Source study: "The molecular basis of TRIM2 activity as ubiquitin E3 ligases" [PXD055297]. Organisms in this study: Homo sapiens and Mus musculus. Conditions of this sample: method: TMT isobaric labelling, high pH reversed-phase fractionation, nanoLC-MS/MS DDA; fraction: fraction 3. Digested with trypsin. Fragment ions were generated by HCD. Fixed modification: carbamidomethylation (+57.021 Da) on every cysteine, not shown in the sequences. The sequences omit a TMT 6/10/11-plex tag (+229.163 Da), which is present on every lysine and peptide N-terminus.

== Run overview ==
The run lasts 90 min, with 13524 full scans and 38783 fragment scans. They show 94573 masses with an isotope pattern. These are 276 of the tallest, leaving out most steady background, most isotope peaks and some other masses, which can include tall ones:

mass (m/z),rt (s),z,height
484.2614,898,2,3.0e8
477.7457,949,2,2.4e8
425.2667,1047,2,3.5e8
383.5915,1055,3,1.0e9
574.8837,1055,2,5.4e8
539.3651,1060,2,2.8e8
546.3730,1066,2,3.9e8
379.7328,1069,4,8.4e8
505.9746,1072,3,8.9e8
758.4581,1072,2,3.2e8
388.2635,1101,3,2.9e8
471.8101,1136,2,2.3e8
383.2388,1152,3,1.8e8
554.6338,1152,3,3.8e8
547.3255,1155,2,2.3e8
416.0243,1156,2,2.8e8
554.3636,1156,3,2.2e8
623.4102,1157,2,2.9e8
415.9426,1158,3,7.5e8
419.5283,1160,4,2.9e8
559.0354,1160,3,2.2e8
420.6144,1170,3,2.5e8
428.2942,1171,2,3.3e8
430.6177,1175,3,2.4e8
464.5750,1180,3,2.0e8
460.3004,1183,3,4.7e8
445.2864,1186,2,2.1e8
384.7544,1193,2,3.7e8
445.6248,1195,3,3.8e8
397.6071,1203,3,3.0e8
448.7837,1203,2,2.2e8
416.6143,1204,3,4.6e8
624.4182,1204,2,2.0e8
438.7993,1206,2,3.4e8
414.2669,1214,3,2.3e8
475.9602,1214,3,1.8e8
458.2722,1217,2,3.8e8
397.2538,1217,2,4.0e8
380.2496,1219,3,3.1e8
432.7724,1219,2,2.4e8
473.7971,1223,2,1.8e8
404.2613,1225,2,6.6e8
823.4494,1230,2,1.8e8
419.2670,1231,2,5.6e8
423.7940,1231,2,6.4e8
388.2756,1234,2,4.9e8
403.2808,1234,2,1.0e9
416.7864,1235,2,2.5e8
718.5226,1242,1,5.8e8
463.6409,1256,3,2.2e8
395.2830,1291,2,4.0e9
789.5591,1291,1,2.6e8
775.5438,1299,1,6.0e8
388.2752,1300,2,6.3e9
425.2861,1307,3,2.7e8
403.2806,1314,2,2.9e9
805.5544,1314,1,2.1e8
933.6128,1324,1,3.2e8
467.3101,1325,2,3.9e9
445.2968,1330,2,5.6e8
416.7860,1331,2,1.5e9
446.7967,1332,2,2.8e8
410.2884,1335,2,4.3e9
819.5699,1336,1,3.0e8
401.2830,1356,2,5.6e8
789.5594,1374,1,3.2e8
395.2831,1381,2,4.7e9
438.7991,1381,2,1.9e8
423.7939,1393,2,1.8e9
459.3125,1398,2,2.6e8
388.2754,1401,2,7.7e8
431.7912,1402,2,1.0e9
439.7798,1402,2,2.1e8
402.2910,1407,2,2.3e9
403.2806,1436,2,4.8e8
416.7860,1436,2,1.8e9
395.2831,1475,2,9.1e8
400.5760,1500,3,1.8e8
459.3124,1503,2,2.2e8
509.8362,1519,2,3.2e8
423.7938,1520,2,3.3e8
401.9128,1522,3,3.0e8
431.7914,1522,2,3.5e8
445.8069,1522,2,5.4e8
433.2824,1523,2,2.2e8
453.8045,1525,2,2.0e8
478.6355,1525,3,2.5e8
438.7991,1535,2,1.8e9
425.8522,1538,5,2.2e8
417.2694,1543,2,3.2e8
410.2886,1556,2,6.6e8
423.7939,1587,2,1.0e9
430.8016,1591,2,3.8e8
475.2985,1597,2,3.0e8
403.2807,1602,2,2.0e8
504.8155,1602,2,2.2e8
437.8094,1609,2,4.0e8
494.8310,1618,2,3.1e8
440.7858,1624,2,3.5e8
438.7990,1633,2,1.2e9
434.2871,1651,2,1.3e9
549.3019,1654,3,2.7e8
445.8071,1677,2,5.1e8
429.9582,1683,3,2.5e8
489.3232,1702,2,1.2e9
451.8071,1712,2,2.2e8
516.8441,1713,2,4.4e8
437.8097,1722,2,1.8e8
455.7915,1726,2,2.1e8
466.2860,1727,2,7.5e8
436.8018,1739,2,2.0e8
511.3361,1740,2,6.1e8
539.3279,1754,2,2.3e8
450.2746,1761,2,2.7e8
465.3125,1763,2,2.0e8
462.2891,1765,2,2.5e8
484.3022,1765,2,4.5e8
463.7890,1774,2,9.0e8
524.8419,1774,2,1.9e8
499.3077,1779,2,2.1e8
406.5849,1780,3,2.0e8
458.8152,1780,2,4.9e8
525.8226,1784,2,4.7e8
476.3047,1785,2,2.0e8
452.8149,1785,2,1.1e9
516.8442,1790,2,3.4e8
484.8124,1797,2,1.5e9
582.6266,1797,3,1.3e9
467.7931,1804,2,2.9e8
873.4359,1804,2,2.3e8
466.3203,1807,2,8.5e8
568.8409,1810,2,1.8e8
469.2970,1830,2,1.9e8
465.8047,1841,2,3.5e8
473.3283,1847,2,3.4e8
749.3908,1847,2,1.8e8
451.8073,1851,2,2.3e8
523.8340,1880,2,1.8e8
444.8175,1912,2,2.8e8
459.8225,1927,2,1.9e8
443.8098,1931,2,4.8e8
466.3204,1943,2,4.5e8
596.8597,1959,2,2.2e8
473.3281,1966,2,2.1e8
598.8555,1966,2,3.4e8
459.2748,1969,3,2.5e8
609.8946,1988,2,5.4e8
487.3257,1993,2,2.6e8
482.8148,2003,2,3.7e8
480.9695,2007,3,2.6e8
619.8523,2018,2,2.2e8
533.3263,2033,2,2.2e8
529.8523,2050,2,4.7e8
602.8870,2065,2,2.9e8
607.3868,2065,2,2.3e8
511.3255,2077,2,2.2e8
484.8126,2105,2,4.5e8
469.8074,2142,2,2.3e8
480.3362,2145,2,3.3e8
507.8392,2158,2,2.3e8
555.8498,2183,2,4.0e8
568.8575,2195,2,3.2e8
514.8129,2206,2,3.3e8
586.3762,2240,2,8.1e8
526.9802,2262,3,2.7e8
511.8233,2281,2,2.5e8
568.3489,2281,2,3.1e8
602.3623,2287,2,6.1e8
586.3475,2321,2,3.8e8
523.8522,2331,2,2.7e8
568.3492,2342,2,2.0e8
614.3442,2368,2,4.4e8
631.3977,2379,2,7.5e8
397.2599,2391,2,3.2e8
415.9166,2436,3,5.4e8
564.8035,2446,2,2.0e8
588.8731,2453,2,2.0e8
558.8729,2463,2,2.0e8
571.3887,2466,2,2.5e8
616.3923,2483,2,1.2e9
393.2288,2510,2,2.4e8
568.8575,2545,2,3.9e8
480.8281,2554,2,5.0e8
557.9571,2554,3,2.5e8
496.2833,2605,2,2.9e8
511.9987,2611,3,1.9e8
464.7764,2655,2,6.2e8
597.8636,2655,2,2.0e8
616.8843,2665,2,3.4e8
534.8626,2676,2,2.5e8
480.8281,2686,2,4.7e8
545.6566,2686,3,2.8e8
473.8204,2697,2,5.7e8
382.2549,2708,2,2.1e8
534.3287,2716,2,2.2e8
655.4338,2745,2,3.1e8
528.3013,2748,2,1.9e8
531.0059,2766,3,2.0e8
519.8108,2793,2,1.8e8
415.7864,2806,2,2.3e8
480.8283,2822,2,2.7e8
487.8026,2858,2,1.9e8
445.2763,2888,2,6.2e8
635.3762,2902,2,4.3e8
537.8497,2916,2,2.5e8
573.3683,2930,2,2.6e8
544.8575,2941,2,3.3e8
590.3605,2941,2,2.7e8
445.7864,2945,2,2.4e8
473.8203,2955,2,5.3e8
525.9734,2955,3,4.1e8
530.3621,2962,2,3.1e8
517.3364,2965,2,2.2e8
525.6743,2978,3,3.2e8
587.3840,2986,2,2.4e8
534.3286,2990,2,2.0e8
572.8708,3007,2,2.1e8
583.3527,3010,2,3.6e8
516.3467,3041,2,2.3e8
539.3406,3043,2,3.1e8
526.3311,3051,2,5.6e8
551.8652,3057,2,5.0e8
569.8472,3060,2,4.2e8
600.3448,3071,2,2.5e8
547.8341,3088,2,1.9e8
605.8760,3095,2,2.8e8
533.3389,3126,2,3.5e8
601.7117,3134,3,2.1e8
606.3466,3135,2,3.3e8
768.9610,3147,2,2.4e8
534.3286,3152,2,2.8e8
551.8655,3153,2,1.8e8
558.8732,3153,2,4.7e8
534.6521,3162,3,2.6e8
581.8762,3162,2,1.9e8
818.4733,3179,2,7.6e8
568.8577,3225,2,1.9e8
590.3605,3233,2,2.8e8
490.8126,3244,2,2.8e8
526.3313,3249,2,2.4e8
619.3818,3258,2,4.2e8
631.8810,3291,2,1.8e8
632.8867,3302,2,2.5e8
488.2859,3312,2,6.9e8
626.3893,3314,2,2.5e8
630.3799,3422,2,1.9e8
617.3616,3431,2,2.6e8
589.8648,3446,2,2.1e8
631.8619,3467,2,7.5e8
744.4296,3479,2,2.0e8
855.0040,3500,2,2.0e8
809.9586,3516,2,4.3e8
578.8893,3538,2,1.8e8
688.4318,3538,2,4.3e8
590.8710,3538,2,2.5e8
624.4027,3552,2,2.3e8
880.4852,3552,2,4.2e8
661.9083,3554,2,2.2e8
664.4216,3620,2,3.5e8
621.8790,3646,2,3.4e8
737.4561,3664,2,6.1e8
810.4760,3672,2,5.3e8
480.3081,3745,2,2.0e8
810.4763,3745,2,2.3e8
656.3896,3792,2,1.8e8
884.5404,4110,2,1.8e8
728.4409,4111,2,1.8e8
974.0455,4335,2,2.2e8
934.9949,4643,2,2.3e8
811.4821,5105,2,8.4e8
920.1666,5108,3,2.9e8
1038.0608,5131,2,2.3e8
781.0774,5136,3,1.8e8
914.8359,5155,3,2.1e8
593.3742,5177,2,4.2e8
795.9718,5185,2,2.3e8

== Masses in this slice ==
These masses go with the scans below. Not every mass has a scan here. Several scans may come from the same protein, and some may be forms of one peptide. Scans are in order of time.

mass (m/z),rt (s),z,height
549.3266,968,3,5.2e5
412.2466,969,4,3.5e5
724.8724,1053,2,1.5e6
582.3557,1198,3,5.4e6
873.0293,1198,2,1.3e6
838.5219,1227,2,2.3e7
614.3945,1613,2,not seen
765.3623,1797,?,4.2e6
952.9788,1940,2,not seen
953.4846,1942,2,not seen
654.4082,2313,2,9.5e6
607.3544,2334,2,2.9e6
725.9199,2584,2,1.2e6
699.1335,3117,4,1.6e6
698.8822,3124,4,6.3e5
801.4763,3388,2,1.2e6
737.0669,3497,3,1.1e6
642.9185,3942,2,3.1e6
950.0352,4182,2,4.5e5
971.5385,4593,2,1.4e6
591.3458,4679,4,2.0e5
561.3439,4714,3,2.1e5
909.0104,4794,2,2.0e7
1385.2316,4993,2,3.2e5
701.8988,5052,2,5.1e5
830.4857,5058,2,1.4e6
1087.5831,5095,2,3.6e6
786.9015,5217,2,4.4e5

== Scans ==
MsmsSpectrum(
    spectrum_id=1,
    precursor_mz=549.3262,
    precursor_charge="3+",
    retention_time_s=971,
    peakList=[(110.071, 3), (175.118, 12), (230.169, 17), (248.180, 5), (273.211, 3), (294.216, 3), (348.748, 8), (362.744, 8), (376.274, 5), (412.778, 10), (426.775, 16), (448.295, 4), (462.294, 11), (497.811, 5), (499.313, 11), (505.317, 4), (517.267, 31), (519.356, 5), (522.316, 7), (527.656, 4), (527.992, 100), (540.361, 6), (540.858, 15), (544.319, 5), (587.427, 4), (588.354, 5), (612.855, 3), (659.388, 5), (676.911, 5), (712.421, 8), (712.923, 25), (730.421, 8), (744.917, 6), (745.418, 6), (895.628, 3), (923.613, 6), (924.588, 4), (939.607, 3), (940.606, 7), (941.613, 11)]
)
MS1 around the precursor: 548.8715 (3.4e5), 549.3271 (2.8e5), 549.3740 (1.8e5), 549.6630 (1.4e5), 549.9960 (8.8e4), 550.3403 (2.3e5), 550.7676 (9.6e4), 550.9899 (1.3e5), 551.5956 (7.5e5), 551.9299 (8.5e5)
Best match: KHQAAM(+15.99)EK
Conf.: very likely, 90%
Not ruled out: nothing close
Peak annotations:
110.07,immonium H
230.17,intact tag
294.22,b1^2
362.74,b2^2
376.27,y1
426.78,b3^2
462.29,b4^2
497.81,b5^2
505.32,y2
527.99,parent-64^3
587.43,b1
588.35,y3-64
659.39,y4-64

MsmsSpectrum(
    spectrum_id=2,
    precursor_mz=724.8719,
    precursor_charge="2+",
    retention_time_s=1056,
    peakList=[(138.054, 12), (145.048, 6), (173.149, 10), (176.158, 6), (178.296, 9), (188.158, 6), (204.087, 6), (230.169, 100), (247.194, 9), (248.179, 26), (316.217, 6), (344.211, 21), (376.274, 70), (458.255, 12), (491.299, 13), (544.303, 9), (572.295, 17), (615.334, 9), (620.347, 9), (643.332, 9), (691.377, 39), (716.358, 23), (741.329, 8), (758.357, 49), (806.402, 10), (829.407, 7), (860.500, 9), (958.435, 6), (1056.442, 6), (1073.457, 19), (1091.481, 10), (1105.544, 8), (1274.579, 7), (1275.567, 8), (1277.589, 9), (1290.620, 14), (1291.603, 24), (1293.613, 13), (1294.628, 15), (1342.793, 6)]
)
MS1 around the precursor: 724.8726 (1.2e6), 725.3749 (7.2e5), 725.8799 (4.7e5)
Best match: NNNADAEDK
Conf.: near certain, 99%
Not ruled out: nothing close
Peak annotations:
230.17,intact tag
316.22,a1
344.21,b1
376.27,y1
458.26,b2
491.30,y2
544.30,a3
572.30,b3
615.33,a4
620.35,y3
643.33,b4
691.38,y4
716.36,parent-17^2
741.33,b5-17
758.36,b5
806.40,y5
958.44,b7
1056.44,b8-17
1073.46,b8

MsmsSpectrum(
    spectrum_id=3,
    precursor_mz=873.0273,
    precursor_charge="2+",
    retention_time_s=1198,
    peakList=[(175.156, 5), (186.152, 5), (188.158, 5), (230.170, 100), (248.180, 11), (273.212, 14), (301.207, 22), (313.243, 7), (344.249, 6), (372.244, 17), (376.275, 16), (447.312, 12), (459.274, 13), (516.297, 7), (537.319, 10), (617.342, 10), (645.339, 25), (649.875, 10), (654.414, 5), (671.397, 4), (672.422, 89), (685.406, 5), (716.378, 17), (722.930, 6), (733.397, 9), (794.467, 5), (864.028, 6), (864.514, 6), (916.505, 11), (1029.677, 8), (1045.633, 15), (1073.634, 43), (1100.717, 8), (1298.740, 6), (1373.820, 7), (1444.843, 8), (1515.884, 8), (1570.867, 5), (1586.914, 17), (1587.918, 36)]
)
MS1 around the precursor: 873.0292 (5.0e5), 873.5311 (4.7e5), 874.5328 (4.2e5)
Best match: AASGEAKPQAK
Conf.: near certain, 99%
Not ruled out: nothing close
Peak annotations:
230.17,intact tag
273.21,a1
301.21,b1
344.25,a2
372.24,b2
376.28,y1
447.31,y2
459.27,b3
516.30,b4
537.32,b7^2
617.34,a5
645.34,b5
649.88,b9^2
654.41,y4-18
672.42,y4
716.38,b6
722.93,y10^2
864.03,parent-18^2
864.51,parent-17^2
1029.68,y5
1045.63,a7
1073.63,b7
1100.72,y6
1298.74,b9
1373.82,y9
1444.84,y10

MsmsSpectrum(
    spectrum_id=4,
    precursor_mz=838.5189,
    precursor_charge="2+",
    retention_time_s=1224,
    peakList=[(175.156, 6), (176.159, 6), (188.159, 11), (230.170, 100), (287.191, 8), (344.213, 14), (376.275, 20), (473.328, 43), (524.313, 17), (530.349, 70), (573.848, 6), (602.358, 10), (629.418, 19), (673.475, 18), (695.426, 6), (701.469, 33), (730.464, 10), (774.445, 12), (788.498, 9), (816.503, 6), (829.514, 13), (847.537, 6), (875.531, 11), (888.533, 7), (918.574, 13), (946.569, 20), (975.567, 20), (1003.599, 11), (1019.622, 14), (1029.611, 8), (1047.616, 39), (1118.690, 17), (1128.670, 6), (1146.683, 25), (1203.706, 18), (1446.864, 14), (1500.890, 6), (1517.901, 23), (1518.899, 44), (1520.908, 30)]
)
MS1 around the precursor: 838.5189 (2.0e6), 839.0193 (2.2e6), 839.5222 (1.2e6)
Best match: not identified

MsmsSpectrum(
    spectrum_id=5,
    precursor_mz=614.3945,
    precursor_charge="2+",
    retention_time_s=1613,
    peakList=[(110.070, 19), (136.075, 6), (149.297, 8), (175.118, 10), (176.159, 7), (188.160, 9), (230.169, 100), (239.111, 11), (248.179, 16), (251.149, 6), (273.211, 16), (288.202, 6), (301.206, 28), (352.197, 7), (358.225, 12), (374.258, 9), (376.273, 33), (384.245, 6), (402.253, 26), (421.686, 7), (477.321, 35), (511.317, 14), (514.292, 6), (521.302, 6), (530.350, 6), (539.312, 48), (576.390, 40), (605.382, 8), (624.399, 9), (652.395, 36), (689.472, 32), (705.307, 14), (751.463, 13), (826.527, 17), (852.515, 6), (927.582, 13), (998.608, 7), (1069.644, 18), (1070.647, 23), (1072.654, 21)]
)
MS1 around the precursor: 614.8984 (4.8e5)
Best match: ATHLVTK
Conf.: near certain, 99%
Not ruled out: nothing close
Peak annotations:
110.07,immonium H
230.17,intact tag
239.11,internal TH
251.15,internal HL
273.21,a1
301.21,b1
352.20,internal THL
374.26,a2
376.27,y1
384.25,b2-18
402.25,b2
477.32,y2
511.32,a3
521.30,b3-18
539.31,b3
576.39,y3
605.38,parent-18^2
624.40,a4
652.40,b4
689.47,y4
751.46,b5
826.53,y5
852.52,b6
927.58,y6

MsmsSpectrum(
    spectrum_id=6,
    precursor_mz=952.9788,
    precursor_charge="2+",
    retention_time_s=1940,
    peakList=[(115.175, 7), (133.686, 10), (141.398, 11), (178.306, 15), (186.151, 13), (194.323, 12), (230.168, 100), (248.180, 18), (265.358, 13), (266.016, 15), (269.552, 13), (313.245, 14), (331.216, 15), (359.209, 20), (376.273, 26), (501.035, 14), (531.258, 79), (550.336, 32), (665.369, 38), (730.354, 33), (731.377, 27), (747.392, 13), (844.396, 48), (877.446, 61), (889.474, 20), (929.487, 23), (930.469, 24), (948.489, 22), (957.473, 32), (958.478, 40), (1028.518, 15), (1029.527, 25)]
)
Best match: EGDAQNLAPDDSSK
Conf.: very likely, 90%
Not ruled out: nothing close
Peak annotations:
230.17,intact tag
331.22,a1
359.21,b1
376.27,y1
531.26,b3
550.34,y3
665.37,y4
730.35,b5
844.40,b6
877.45,y6
929.49,a7
930.47,y7-18
948.49,y7
957.47,b7
1028.52,b8

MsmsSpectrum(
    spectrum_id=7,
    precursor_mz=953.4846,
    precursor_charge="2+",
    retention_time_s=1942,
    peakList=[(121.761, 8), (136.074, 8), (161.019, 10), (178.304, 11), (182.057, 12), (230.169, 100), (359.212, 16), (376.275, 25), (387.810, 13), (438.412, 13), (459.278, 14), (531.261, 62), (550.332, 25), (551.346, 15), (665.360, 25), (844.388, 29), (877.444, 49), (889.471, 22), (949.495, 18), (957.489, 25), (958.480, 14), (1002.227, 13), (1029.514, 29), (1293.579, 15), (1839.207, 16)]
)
Best match: EGDAQNLAPDDSSK isolated at M+1
Conf.: near certain, 99%
Not ruled out: nothing close
Peak annotations:
230.17,intact tag
359.21,b1
376.28,y1
531.26,b3
550.33,y3
665.36,y4
844.39,b6
877.44,y6
957.49,b7

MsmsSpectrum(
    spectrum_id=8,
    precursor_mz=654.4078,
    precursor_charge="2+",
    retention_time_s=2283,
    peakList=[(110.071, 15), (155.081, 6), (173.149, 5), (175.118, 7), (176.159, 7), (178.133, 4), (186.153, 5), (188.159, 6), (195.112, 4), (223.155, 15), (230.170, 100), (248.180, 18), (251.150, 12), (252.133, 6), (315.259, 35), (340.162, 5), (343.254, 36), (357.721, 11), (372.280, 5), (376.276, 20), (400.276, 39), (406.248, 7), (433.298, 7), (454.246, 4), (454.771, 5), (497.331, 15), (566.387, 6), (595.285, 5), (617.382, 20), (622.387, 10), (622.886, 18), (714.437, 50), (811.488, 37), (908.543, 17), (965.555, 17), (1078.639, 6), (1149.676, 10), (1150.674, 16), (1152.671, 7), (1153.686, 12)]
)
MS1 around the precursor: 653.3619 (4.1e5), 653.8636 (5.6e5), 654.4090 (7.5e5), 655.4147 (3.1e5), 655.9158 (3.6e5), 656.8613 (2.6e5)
Best match: LGPPPPSGK
Conf.: near certain, 99%
Not ruled out: nothing close
Peak annotations:
155.08,internal GP
195.11,internal PP
230.17,intact tag
252.13,internal GPP
315.26,a1
343.25,b1
357.72,y5^2
372.28,a2
376.28,y1
400.28,b2
406.25,y6^2
433.30,y2
454.77,y7^2
497.33,b3
617.38,y4
714.44,y5
811.49,y6
908.54,y7
965.56,y8

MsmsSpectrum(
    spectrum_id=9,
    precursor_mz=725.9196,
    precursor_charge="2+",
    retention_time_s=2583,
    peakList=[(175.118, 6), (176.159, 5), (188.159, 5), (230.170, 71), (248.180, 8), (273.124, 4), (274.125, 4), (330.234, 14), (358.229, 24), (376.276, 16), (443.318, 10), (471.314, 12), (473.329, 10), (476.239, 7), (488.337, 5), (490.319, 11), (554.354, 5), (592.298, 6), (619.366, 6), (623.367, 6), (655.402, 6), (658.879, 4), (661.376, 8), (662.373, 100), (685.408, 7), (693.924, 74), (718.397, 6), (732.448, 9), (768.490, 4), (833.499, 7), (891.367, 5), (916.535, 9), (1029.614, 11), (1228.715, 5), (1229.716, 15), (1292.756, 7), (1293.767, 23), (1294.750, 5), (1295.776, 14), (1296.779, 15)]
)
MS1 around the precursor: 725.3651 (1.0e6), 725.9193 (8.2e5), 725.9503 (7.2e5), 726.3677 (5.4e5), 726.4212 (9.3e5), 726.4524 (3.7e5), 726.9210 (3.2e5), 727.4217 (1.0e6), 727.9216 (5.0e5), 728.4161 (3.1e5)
Best match: QLM(+15.99)TLENK
Conf.: near certain, 99%
Not ruled out: nothing close
Peak annotations:
230.17,intact tag
330.23,a1
358.23,b1
376.28,y1
443.32,a2
471.31,b2
490.32,y2
554.35,b3-64
619.37,y3
655.40,b4-64
693.92,parent-64^2
732.45,y4
833.50,y5
916.54,y6-64
1029.61,y7-64

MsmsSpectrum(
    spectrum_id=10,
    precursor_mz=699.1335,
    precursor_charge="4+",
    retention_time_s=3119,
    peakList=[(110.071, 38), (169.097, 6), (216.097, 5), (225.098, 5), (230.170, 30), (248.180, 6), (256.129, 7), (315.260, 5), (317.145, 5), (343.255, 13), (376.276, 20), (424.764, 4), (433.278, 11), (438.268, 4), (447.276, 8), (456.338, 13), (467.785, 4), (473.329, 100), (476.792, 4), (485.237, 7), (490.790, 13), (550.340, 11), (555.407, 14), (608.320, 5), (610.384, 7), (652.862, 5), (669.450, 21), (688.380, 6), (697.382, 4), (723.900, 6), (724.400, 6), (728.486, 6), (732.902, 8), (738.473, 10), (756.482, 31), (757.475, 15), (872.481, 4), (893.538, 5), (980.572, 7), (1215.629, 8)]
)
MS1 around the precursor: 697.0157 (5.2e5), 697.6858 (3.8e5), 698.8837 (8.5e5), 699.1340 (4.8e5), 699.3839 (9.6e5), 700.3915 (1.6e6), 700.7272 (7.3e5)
Best match: IIVNSHSPASSAAISQQDFHPK isolated at M+1
Conf.: near certain, 99%
Not ruled out: nothing close
Peak annotations:
110.07,immonium H
169.10,internal PA
216.10,internal SQ
225.10,internal SH
230.17,intact tag
256.13,internal SPA
315.26,a1
317.15,internal ASSA
343.26,b1
376.28,y1
438.27,b6-18^2
447.28,b6^2
456.34,b2
473.33,y2
485.24,internal PASSAA
490.79,b7^2
555.41,b3
608.32,y8^2
610.38,y3
652.86,b11-18^2
669.45,b4
688.38,b12-18^2
697.38,b12^2
723.90,b13-18^2
724.40,b13-18^2 iso1
728.49,a5
732.90,b13^2
738.47,b5-18
756.48,b5
872.48,y5
893.54,b6
980.57,b7
1215.63,y8

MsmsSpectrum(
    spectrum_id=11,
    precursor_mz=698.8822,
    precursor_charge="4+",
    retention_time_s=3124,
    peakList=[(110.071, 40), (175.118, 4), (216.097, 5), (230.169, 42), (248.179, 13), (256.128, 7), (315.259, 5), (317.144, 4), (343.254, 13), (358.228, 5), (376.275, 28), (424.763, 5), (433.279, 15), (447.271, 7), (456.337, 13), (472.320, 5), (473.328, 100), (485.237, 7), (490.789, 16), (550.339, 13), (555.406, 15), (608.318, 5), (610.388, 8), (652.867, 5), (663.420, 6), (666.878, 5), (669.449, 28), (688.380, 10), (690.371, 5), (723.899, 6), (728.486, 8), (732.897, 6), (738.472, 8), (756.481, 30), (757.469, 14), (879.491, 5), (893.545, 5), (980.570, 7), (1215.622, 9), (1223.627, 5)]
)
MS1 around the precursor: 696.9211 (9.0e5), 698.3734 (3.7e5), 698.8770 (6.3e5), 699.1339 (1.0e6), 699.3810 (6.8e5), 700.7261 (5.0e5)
Best match: IIVNSHSPASSAAISQQDFHPK
Conf.: near certain, 99%
Not ruled out: nothing close
Peak annotations:
110.07,immonium H
216.10,internal SQ
230.17,intact tag
256.13,internal SPA
315.26,a1
317.14,internal ASSA
343.25,b1
376.28,y1
447.27,b6^2
456.34,b2
473.33,y2
485.24,internal PASSAA
490.79,b7^2
555.41,b3
608.32,y8^2
610.39,y3
652.87,b11-18^2
669.45,b4
688.38,b12-18^2
723.90,b13-18^2
728.49,a5
732.90,b13^2
738.47,b5-18
756.48,b5
893.55,b6
980.57,b7
1215.62,y8

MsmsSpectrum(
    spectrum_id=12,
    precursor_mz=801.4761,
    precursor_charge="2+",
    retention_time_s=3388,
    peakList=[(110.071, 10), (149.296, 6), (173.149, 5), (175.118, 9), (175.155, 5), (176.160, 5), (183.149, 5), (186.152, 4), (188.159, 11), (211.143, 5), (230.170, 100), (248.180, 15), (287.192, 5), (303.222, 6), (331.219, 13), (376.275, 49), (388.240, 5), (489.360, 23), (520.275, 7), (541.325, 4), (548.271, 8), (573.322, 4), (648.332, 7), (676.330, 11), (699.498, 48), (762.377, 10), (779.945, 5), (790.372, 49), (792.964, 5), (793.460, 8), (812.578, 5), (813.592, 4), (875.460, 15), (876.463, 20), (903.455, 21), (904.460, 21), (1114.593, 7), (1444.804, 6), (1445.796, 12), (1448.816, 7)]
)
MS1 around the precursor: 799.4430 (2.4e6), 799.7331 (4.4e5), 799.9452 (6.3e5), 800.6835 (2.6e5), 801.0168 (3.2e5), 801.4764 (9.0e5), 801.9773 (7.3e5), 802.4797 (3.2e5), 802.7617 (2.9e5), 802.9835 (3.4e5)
Best match: TGCQNIPIIK
Conf.: near certain, 99%
Not ruled out: nothing close
Peak annotations:
183.15,internal IP-28
211.14,internal IP
230.17,intact tag
303.22,a1
331.22,b1
376.28,y1
388.24,b2
489.36,y2
520.28,a3
548.27,b3
648.33,a4
676.33,b4
699.50,y4
762.38,a5
790.37,b5
792.96,parent-17^2
793.46,parent-17^2 iso1
812.58,y5
875.46,a6
903.46,b6
904.46,b6 iso1

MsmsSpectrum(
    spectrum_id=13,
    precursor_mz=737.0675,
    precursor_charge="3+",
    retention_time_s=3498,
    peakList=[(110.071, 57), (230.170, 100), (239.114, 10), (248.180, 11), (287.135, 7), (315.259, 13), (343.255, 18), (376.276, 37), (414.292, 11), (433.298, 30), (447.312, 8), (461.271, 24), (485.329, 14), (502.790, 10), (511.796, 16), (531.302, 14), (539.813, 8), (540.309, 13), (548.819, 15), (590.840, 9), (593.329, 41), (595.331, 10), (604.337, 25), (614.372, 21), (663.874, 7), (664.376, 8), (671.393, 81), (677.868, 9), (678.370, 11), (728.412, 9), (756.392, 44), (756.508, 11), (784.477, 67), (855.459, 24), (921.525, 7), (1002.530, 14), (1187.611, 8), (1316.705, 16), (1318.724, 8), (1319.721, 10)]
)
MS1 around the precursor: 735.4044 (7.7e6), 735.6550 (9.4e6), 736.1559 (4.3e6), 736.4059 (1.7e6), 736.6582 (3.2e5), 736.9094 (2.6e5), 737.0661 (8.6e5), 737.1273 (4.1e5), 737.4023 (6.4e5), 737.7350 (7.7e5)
Best match: IAAEGIHTGQFVYCGK
Conf.: near certain, 99%
Not ruled out: nothing close
Peak annotations:
110.07,immonium H
230.17,intact tag
239.11,internal HT
287.14,internal TGQ
315.26,a1
343.26,b1
376.28,y1
414.29,b2
433.30,y2
461.27,b7^2
485.33,b3
502.79,b8-18^2
511.80,b8^2
531.30,b9-18^2
540.31,b9^2
593.33,y3
595.33,b10-18^2
604.34,b10^2
614.37,b4
671.39,b5
677.87,b11^2
678.37,b11^2 iso1
756.39,y4
784.48,b6
855.46,y5
1002.53,y6
1187.61,y8

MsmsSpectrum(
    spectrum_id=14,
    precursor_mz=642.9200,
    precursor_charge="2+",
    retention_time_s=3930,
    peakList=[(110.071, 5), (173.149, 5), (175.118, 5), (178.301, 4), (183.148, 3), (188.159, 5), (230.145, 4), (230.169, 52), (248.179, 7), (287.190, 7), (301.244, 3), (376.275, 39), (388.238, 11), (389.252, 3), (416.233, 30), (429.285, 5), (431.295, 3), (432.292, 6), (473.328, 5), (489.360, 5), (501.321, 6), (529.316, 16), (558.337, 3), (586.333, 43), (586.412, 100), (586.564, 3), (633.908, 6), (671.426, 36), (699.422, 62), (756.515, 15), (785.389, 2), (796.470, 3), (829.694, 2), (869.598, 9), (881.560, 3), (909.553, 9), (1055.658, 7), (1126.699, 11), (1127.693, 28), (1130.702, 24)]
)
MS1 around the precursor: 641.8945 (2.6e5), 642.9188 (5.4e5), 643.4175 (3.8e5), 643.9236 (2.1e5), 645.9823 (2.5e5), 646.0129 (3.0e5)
Best match: GELGIPLK
Conf.: near certain, 99%
Not ruled out: nothing close
Peak annotations:
230.17,intact tag
287.19,b1
376.28,y1
388.24,a2
416.23,b2
489.36,y2
501.32,a3
529.32,b3
586.33,b4
586.41,y3
633.91,parent-18^2
671.43,a5
699.42,b5
756.52,y5
796.47,b6
869.60,y6
881.56,a7
909.55,b7

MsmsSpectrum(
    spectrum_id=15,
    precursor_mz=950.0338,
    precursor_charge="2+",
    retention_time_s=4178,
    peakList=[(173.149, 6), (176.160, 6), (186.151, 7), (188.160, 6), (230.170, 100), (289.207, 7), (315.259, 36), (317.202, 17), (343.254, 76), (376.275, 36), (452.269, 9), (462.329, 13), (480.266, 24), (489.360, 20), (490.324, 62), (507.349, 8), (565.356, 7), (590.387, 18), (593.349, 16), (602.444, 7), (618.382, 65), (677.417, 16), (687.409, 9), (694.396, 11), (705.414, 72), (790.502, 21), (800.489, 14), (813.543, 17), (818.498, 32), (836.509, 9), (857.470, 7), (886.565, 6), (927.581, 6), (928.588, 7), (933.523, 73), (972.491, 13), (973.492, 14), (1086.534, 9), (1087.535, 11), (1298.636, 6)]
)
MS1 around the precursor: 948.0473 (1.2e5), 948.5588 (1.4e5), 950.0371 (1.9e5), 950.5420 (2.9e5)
Best match: SYLTYDNPNILK
Conf.: near certain, 99%
Not ruled out: nothing close
Peak annotations:
230.17,intact tag
289.21,a1
317.20,b1
376.28,y1
452.27,a2
480.27,b2
489.36,y2
565.36,a3
593.35,b3
602.44,y3
694.40,b4
813.54,y5
857.47,b5
927.58,y6
928.59,y6 iso1
972.49,b6
973.49,b6 iso1
1086.53,b7
1087.54,b7 iso1

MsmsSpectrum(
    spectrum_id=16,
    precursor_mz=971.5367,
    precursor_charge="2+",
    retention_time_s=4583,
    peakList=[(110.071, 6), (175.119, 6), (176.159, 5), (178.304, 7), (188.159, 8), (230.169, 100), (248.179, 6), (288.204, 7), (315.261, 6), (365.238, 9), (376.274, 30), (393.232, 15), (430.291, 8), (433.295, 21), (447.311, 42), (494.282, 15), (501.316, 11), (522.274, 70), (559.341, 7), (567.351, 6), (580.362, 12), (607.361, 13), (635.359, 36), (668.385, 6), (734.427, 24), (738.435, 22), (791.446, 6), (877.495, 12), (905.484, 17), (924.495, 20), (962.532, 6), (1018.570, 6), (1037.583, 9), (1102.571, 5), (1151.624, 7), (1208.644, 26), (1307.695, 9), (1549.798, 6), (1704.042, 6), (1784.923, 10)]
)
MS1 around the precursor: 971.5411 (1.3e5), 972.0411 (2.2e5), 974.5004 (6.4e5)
Best match: YEIVGNLGEGTFGK
Conf.: near certain, 99%
Not ruled out: nothing close
Peak annotations:
230.17,intact tag
365.24,a1
376.27,y1
393.23,b1
433.30,y2
494.28,a2
522.27,b2
580.36,y3
607.36,a3
635.36,b3
734.43,b4
738.44,y5
791.45,b5
877.50,a6
905.48,b6
924.50,y7
962.53,parent-18^2
1018.57,b7
1037.58,y8
1151.62,y9
1208.64,y10

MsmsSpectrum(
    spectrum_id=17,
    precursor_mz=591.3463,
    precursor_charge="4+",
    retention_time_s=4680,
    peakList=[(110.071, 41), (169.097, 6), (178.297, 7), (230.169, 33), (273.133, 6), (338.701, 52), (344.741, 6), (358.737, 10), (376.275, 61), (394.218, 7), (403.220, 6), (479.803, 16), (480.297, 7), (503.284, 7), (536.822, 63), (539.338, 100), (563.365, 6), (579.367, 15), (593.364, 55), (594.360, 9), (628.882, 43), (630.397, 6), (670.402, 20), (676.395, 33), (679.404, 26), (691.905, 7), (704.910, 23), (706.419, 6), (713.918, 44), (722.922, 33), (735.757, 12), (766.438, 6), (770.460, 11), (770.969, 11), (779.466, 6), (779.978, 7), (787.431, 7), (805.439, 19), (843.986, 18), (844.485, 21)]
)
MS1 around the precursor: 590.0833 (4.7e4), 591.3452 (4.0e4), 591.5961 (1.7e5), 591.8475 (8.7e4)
Best match: KELENLATSLEHYK
Conf.: near certain, 99%
Not ruled out: nothing close
Peak annotations:
110.07,immonium H
230.17,intact tag
338.70,y3^2
358.74,b2^2
376.28,y1
394.22,y4-18^2
403.22,y4^2
479.80,b4^2
503.28,y6^2
536.82,b5^2
539.34,y2
593.36,b6^2
628.88,b7^2
670.40,b8-18^2
676.40,y3
679.40,b8^2
713.92,b9-18^2
722.92,b9^2
770.46,b10-18^2
779.47,b10^2
787.43,y4-18
805.44,y4
843.99,b11^2
844.49,b11^2 iso1

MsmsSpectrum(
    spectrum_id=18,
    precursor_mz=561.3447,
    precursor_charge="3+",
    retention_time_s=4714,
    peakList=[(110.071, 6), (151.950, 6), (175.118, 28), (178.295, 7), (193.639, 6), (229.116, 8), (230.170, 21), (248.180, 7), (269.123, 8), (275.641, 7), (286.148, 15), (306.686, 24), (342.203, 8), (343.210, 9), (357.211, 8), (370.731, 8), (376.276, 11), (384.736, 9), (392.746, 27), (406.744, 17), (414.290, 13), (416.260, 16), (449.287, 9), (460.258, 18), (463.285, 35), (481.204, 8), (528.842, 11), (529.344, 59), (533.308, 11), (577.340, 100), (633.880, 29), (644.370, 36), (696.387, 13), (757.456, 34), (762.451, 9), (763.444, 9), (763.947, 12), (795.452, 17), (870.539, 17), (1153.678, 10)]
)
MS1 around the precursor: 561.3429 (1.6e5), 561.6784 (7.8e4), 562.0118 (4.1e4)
Best match: RPETVLIDLIQR
Conf.: near certain, 99%
Not ruled out: nothing close
Peak annotations:
175.12,y1
193.64,b1^2
229.12,internal ID
230.17,intact tag
286.15,y2-17
306.69,b3^2
342.20,internal LID
357.21,b4^2
406.74,b5^2
416.26,y3
463.29,b6^2
529.34,y4
577.34,b8^2
633.88,b9^2
644.37,y5
696.39,b4-17
757.46,y6
795.45,b5-17
870.54,y7
1153.68,b8

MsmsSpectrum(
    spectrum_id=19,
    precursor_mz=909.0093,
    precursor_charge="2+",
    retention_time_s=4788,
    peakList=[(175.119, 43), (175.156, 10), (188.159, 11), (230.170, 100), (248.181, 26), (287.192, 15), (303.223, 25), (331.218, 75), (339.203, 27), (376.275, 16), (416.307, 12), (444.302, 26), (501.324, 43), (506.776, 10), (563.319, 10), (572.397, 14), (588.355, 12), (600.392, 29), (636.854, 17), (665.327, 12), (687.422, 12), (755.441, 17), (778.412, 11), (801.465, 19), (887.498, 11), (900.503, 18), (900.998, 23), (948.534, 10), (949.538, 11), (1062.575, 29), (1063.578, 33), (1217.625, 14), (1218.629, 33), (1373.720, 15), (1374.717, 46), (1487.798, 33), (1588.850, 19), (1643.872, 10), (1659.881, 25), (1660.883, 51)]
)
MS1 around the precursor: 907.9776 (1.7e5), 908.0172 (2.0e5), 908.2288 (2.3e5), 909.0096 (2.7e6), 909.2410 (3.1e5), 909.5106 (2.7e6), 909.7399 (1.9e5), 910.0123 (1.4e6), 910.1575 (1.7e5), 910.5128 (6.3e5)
Best match: TIGVSNFNPLQIER
Conf.: near certain, 99%
Not ruled out: nothing close
Peak annotations:
175.12,y1
230.17,intact tag
303.22,a1
331.22,b1
339.20,internal PLQ
416.31,a2
444.30,b2
501.32,b3
572.40,a4
600.39,b4
687.42,b5
755.44,y6
801.47,b6
900.50,parent-17^2
901.00,parent-17^2 iso1
948.53,b7
949.54,b7 iso1
1062.58,b8
1063.58,b8 iso1
1217.63,y10
1373.72,y12

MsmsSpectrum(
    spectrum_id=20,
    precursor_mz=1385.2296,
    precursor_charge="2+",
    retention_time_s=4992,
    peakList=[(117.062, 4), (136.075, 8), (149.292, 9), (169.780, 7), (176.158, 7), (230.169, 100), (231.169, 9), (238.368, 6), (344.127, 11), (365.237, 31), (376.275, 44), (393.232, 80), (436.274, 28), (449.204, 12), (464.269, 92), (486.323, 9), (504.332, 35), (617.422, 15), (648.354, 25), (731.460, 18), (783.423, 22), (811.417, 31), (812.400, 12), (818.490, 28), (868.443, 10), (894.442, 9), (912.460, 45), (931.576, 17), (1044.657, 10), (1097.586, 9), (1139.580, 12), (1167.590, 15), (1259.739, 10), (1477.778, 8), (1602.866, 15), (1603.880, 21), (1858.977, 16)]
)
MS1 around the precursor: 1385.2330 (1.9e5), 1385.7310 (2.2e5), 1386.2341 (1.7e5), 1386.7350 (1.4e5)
Best match: YAPSYTPSAPMDTNLLSNIQK
Conf.: near certain, 99%
Not ruled out: nothing close
Peak annotations:
136.08,immonium Y
230.17,intact tag
344.13,internal PMD
365.24,a1
376.28,y1
393.23,b1
436.27,a2
449.20,internal PSYT
464.27,b2
486.32,y2-18
504.33,y2
617.42,y3
648.35,b4
731.46,y4
783.42,a5
811.42,b5
818.49,y5
912.46,b6
931.58,y6
1044.66,y7
1167.59,b9
1259.74,y9
1602.87,y12
1603.88,y12 iso1

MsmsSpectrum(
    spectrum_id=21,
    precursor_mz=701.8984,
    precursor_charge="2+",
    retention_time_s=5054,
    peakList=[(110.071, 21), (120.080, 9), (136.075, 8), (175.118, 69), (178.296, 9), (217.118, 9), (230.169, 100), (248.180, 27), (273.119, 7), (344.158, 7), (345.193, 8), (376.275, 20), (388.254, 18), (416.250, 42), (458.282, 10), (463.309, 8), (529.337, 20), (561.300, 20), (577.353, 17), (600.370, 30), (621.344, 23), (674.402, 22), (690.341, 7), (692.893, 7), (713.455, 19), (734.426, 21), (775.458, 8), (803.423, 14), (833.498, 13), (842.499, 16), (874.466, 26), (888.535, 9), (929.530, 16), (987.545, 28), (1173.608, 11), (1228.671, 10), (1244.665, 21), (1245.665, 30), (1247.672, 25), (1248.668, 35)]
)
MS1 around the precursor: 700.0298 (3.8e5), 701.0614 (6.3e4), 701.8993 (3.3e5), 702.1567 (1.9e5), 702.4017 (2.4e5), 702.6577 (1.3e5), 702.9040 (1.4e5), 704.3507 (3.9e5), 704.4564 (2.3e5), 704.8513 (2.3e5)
Best match: WIAIESLADR
Conf.: near certain, 99%
Not ruled out: nothing close
Peak annotations:
175.12,y1
230.17,intact tag
273.12,y2-17
344.16,y3-17
388.25,a1
416.25,b1
529.34,b2
561.30,y5
600.37,b3
690.34,y6
692.89,parent-18^2
713.46,b4
803.42,y7
842.50,b5
874.47,y8
929.53,b6
987.55,y9
1228.67,b9

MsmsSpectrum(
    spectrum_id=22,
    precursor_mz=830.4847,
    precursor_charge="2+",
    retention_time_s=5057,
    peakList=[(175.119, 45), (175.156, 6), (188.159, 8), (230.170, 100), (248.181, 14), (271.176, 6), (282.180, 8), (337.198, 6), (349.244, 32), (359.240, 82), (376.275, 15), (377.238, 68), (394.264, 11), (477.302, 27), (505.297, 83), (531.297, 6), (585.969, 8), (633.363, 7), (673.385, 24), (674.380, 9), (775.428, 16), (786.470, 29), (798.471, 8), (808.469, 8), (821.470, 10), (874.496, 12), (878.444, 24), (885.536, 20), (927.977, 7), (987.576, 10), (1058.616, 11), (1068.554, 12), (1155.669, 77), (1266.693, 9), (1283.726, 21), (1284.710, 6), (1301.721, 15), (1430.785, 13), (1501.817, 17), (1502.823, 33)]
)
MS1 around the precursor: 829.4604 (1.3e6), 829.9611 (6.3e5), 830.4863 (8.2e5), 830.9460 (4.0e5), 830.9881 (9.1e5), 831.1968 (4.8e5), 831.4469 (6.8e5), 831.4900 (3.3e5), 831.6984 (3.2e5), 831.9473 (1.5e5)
Best match: FQPALVTTVDALR
Conf.: near certain, 99%
Not ruled out: nothing close
Peak annotations:
175.12,y1
230.17,intact tag
271.18,y2-17
282.18,internal PAL
349.24,a1
359.24,y3
377.24,b1
477.30,a2
505.30,b2
633.36,y12-18^2
673.39,b4
674.38,y6
775.43,y7
786.47,b5
821.47,parent-18^2
874.50,y8
885.54,b6
987.58,y9
1058.62,y10
1155.67,y11
1266.69,y12-17
1283.73,y12
1284.71,b10-17
1301.72,b10

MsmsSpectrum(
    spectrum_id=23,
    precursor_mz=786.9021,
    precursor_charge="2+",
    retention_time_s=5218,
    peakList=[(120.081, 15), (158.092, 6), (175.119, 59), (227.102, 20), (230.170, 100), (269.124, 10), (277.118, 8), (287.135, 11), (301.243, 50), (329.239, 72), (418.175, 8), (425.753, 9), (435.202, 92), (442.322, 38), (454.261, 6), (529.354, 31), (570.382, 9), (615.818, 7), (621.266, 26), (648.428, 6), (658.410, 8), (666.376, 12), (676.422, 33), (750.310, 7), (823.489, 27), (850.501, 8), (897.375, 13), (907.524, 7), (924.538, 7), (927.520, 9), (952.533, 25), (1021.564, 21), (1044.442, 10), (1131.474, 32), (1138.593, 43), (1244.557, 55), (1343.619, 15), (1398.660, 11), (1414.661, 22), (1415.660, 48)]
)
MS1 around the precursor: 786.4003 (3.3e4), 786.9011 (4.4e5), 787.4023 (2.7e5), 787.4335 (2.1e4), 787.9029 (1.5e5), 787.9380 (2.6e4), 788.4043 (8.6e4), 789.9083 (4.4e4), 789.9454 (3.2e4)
Best match: VLSFFEADMER
Conf.: near certain, 99%
Not ruled out: nothing close
Peak annotations:
120.08,immonium F
158.09,y1-17
175.12,y1
230.17,intact tag
277.12,internal FE
287.14,y2-17
301.24,a1
329.24,b1
418.18,y3-17
435.20,y3
442.32,b2
529.35,b3
621.27,y5
648.43,a4
658.41,b4-18
676.42,b4
750.31,y6
823.49,b5
897.38,y7
924.54,a6
952.53,b6
1044.44,y8
1131.47,y9
1138.59,b8
1244.56,y10

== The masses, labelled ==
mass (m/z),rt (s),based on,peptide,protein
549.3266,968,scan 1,KHQAAM(+15.99)EK,Taok1
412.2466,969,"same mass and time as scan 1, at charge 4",KHQAAM(+15.99)EK,Taok1
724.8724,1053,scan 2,NNNADAEDK,Pqbp1
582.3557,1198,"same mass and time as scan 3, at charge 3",AASGEAKPQAK,H1-2
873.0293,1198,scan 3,AASGEAKPQAK,H1-2
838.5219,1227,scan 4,no label,-
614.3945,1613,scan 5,ATHLVTK,Sik3
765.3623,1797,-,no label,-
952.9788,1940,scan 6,EGDAQNLAPDDSSK,Chaf1b
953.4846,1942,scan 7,EGDAQNLAPDDSSK isolated at M+1,Chaf1b
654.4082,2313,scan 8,LGPPPPSGK,Tmco1
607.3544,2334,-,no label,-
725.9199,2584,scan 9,QLM(+15.99)TLENK,Taok1
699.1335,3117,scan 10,IIVNSHSPASSAAISQQDFHPK isolated at M+1,Usp24
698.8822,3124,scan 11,IIVNSHSPASSAAISQQDFHPK,Usp24
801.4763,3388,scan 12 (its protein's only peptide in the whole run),TGCQNIPIIK,Grm7 (rests on one peptide)
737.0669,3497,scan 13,IAAEGIHTGQFVYCGK,Rpl8
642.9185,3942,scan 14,GELGIPLK,Chaf1b
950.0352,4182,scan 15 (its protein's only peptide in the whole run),SYLTYDNPNILK,Egflam (rests on one peptide)
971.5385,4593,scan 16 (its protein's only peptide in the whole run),YEIVGNLGEGTFGK,Clk3 (rests on one peptide)
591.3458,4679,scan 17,KELENLATSLEHYK,Kifbp
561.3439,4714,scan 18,RPETVLIDLIQR,Taok1
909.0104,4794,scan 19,TIGVSNFNPLQIER,Akr1b1
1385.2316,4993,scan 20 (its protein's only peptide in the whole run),YAPSYTPSAPMDTNLLSNIQK,Vps51 (rests on one peptide)
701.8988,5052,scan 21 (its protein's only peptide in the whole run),WIAIESLADR,Mertk (or a close relative) (rests on one peptide)
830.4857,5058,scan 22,FQPALVTTVDALR,Usp24
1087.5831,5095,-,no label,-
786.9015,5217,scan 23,VLSFFEADMER,Kifbp

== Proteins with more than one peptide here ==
- Scans 1, 9 and 18: 3 peptides of Serine/threonine-protein kinase TAO1 (Taok1, Q5F2E8). These scans cover residues 285-296, 477-484 and 517-524 of its 1001 residues.
- Scans 6, 7 and 14: 2 peptides of Chromatin assembly factor 1 subunit B (Chaf1b, Q9D0N7). These scans cover residues 385-392 and 557-570 of its 572 residues.
- Scans 10, 11 and 22: 2 peptides of Ubiquitin carboxyl-terminal hydrolase 24 (Usp24, B1AY13). These scans cover residues 372-384 and 1603-1624 of its 2617 residues.
- Scans 17 and 23: 2 peptides of KIF-binding protein (Kifbp, Q6ZPU9). These scans cover residues 428-438 and 560-573 of its 617 residues.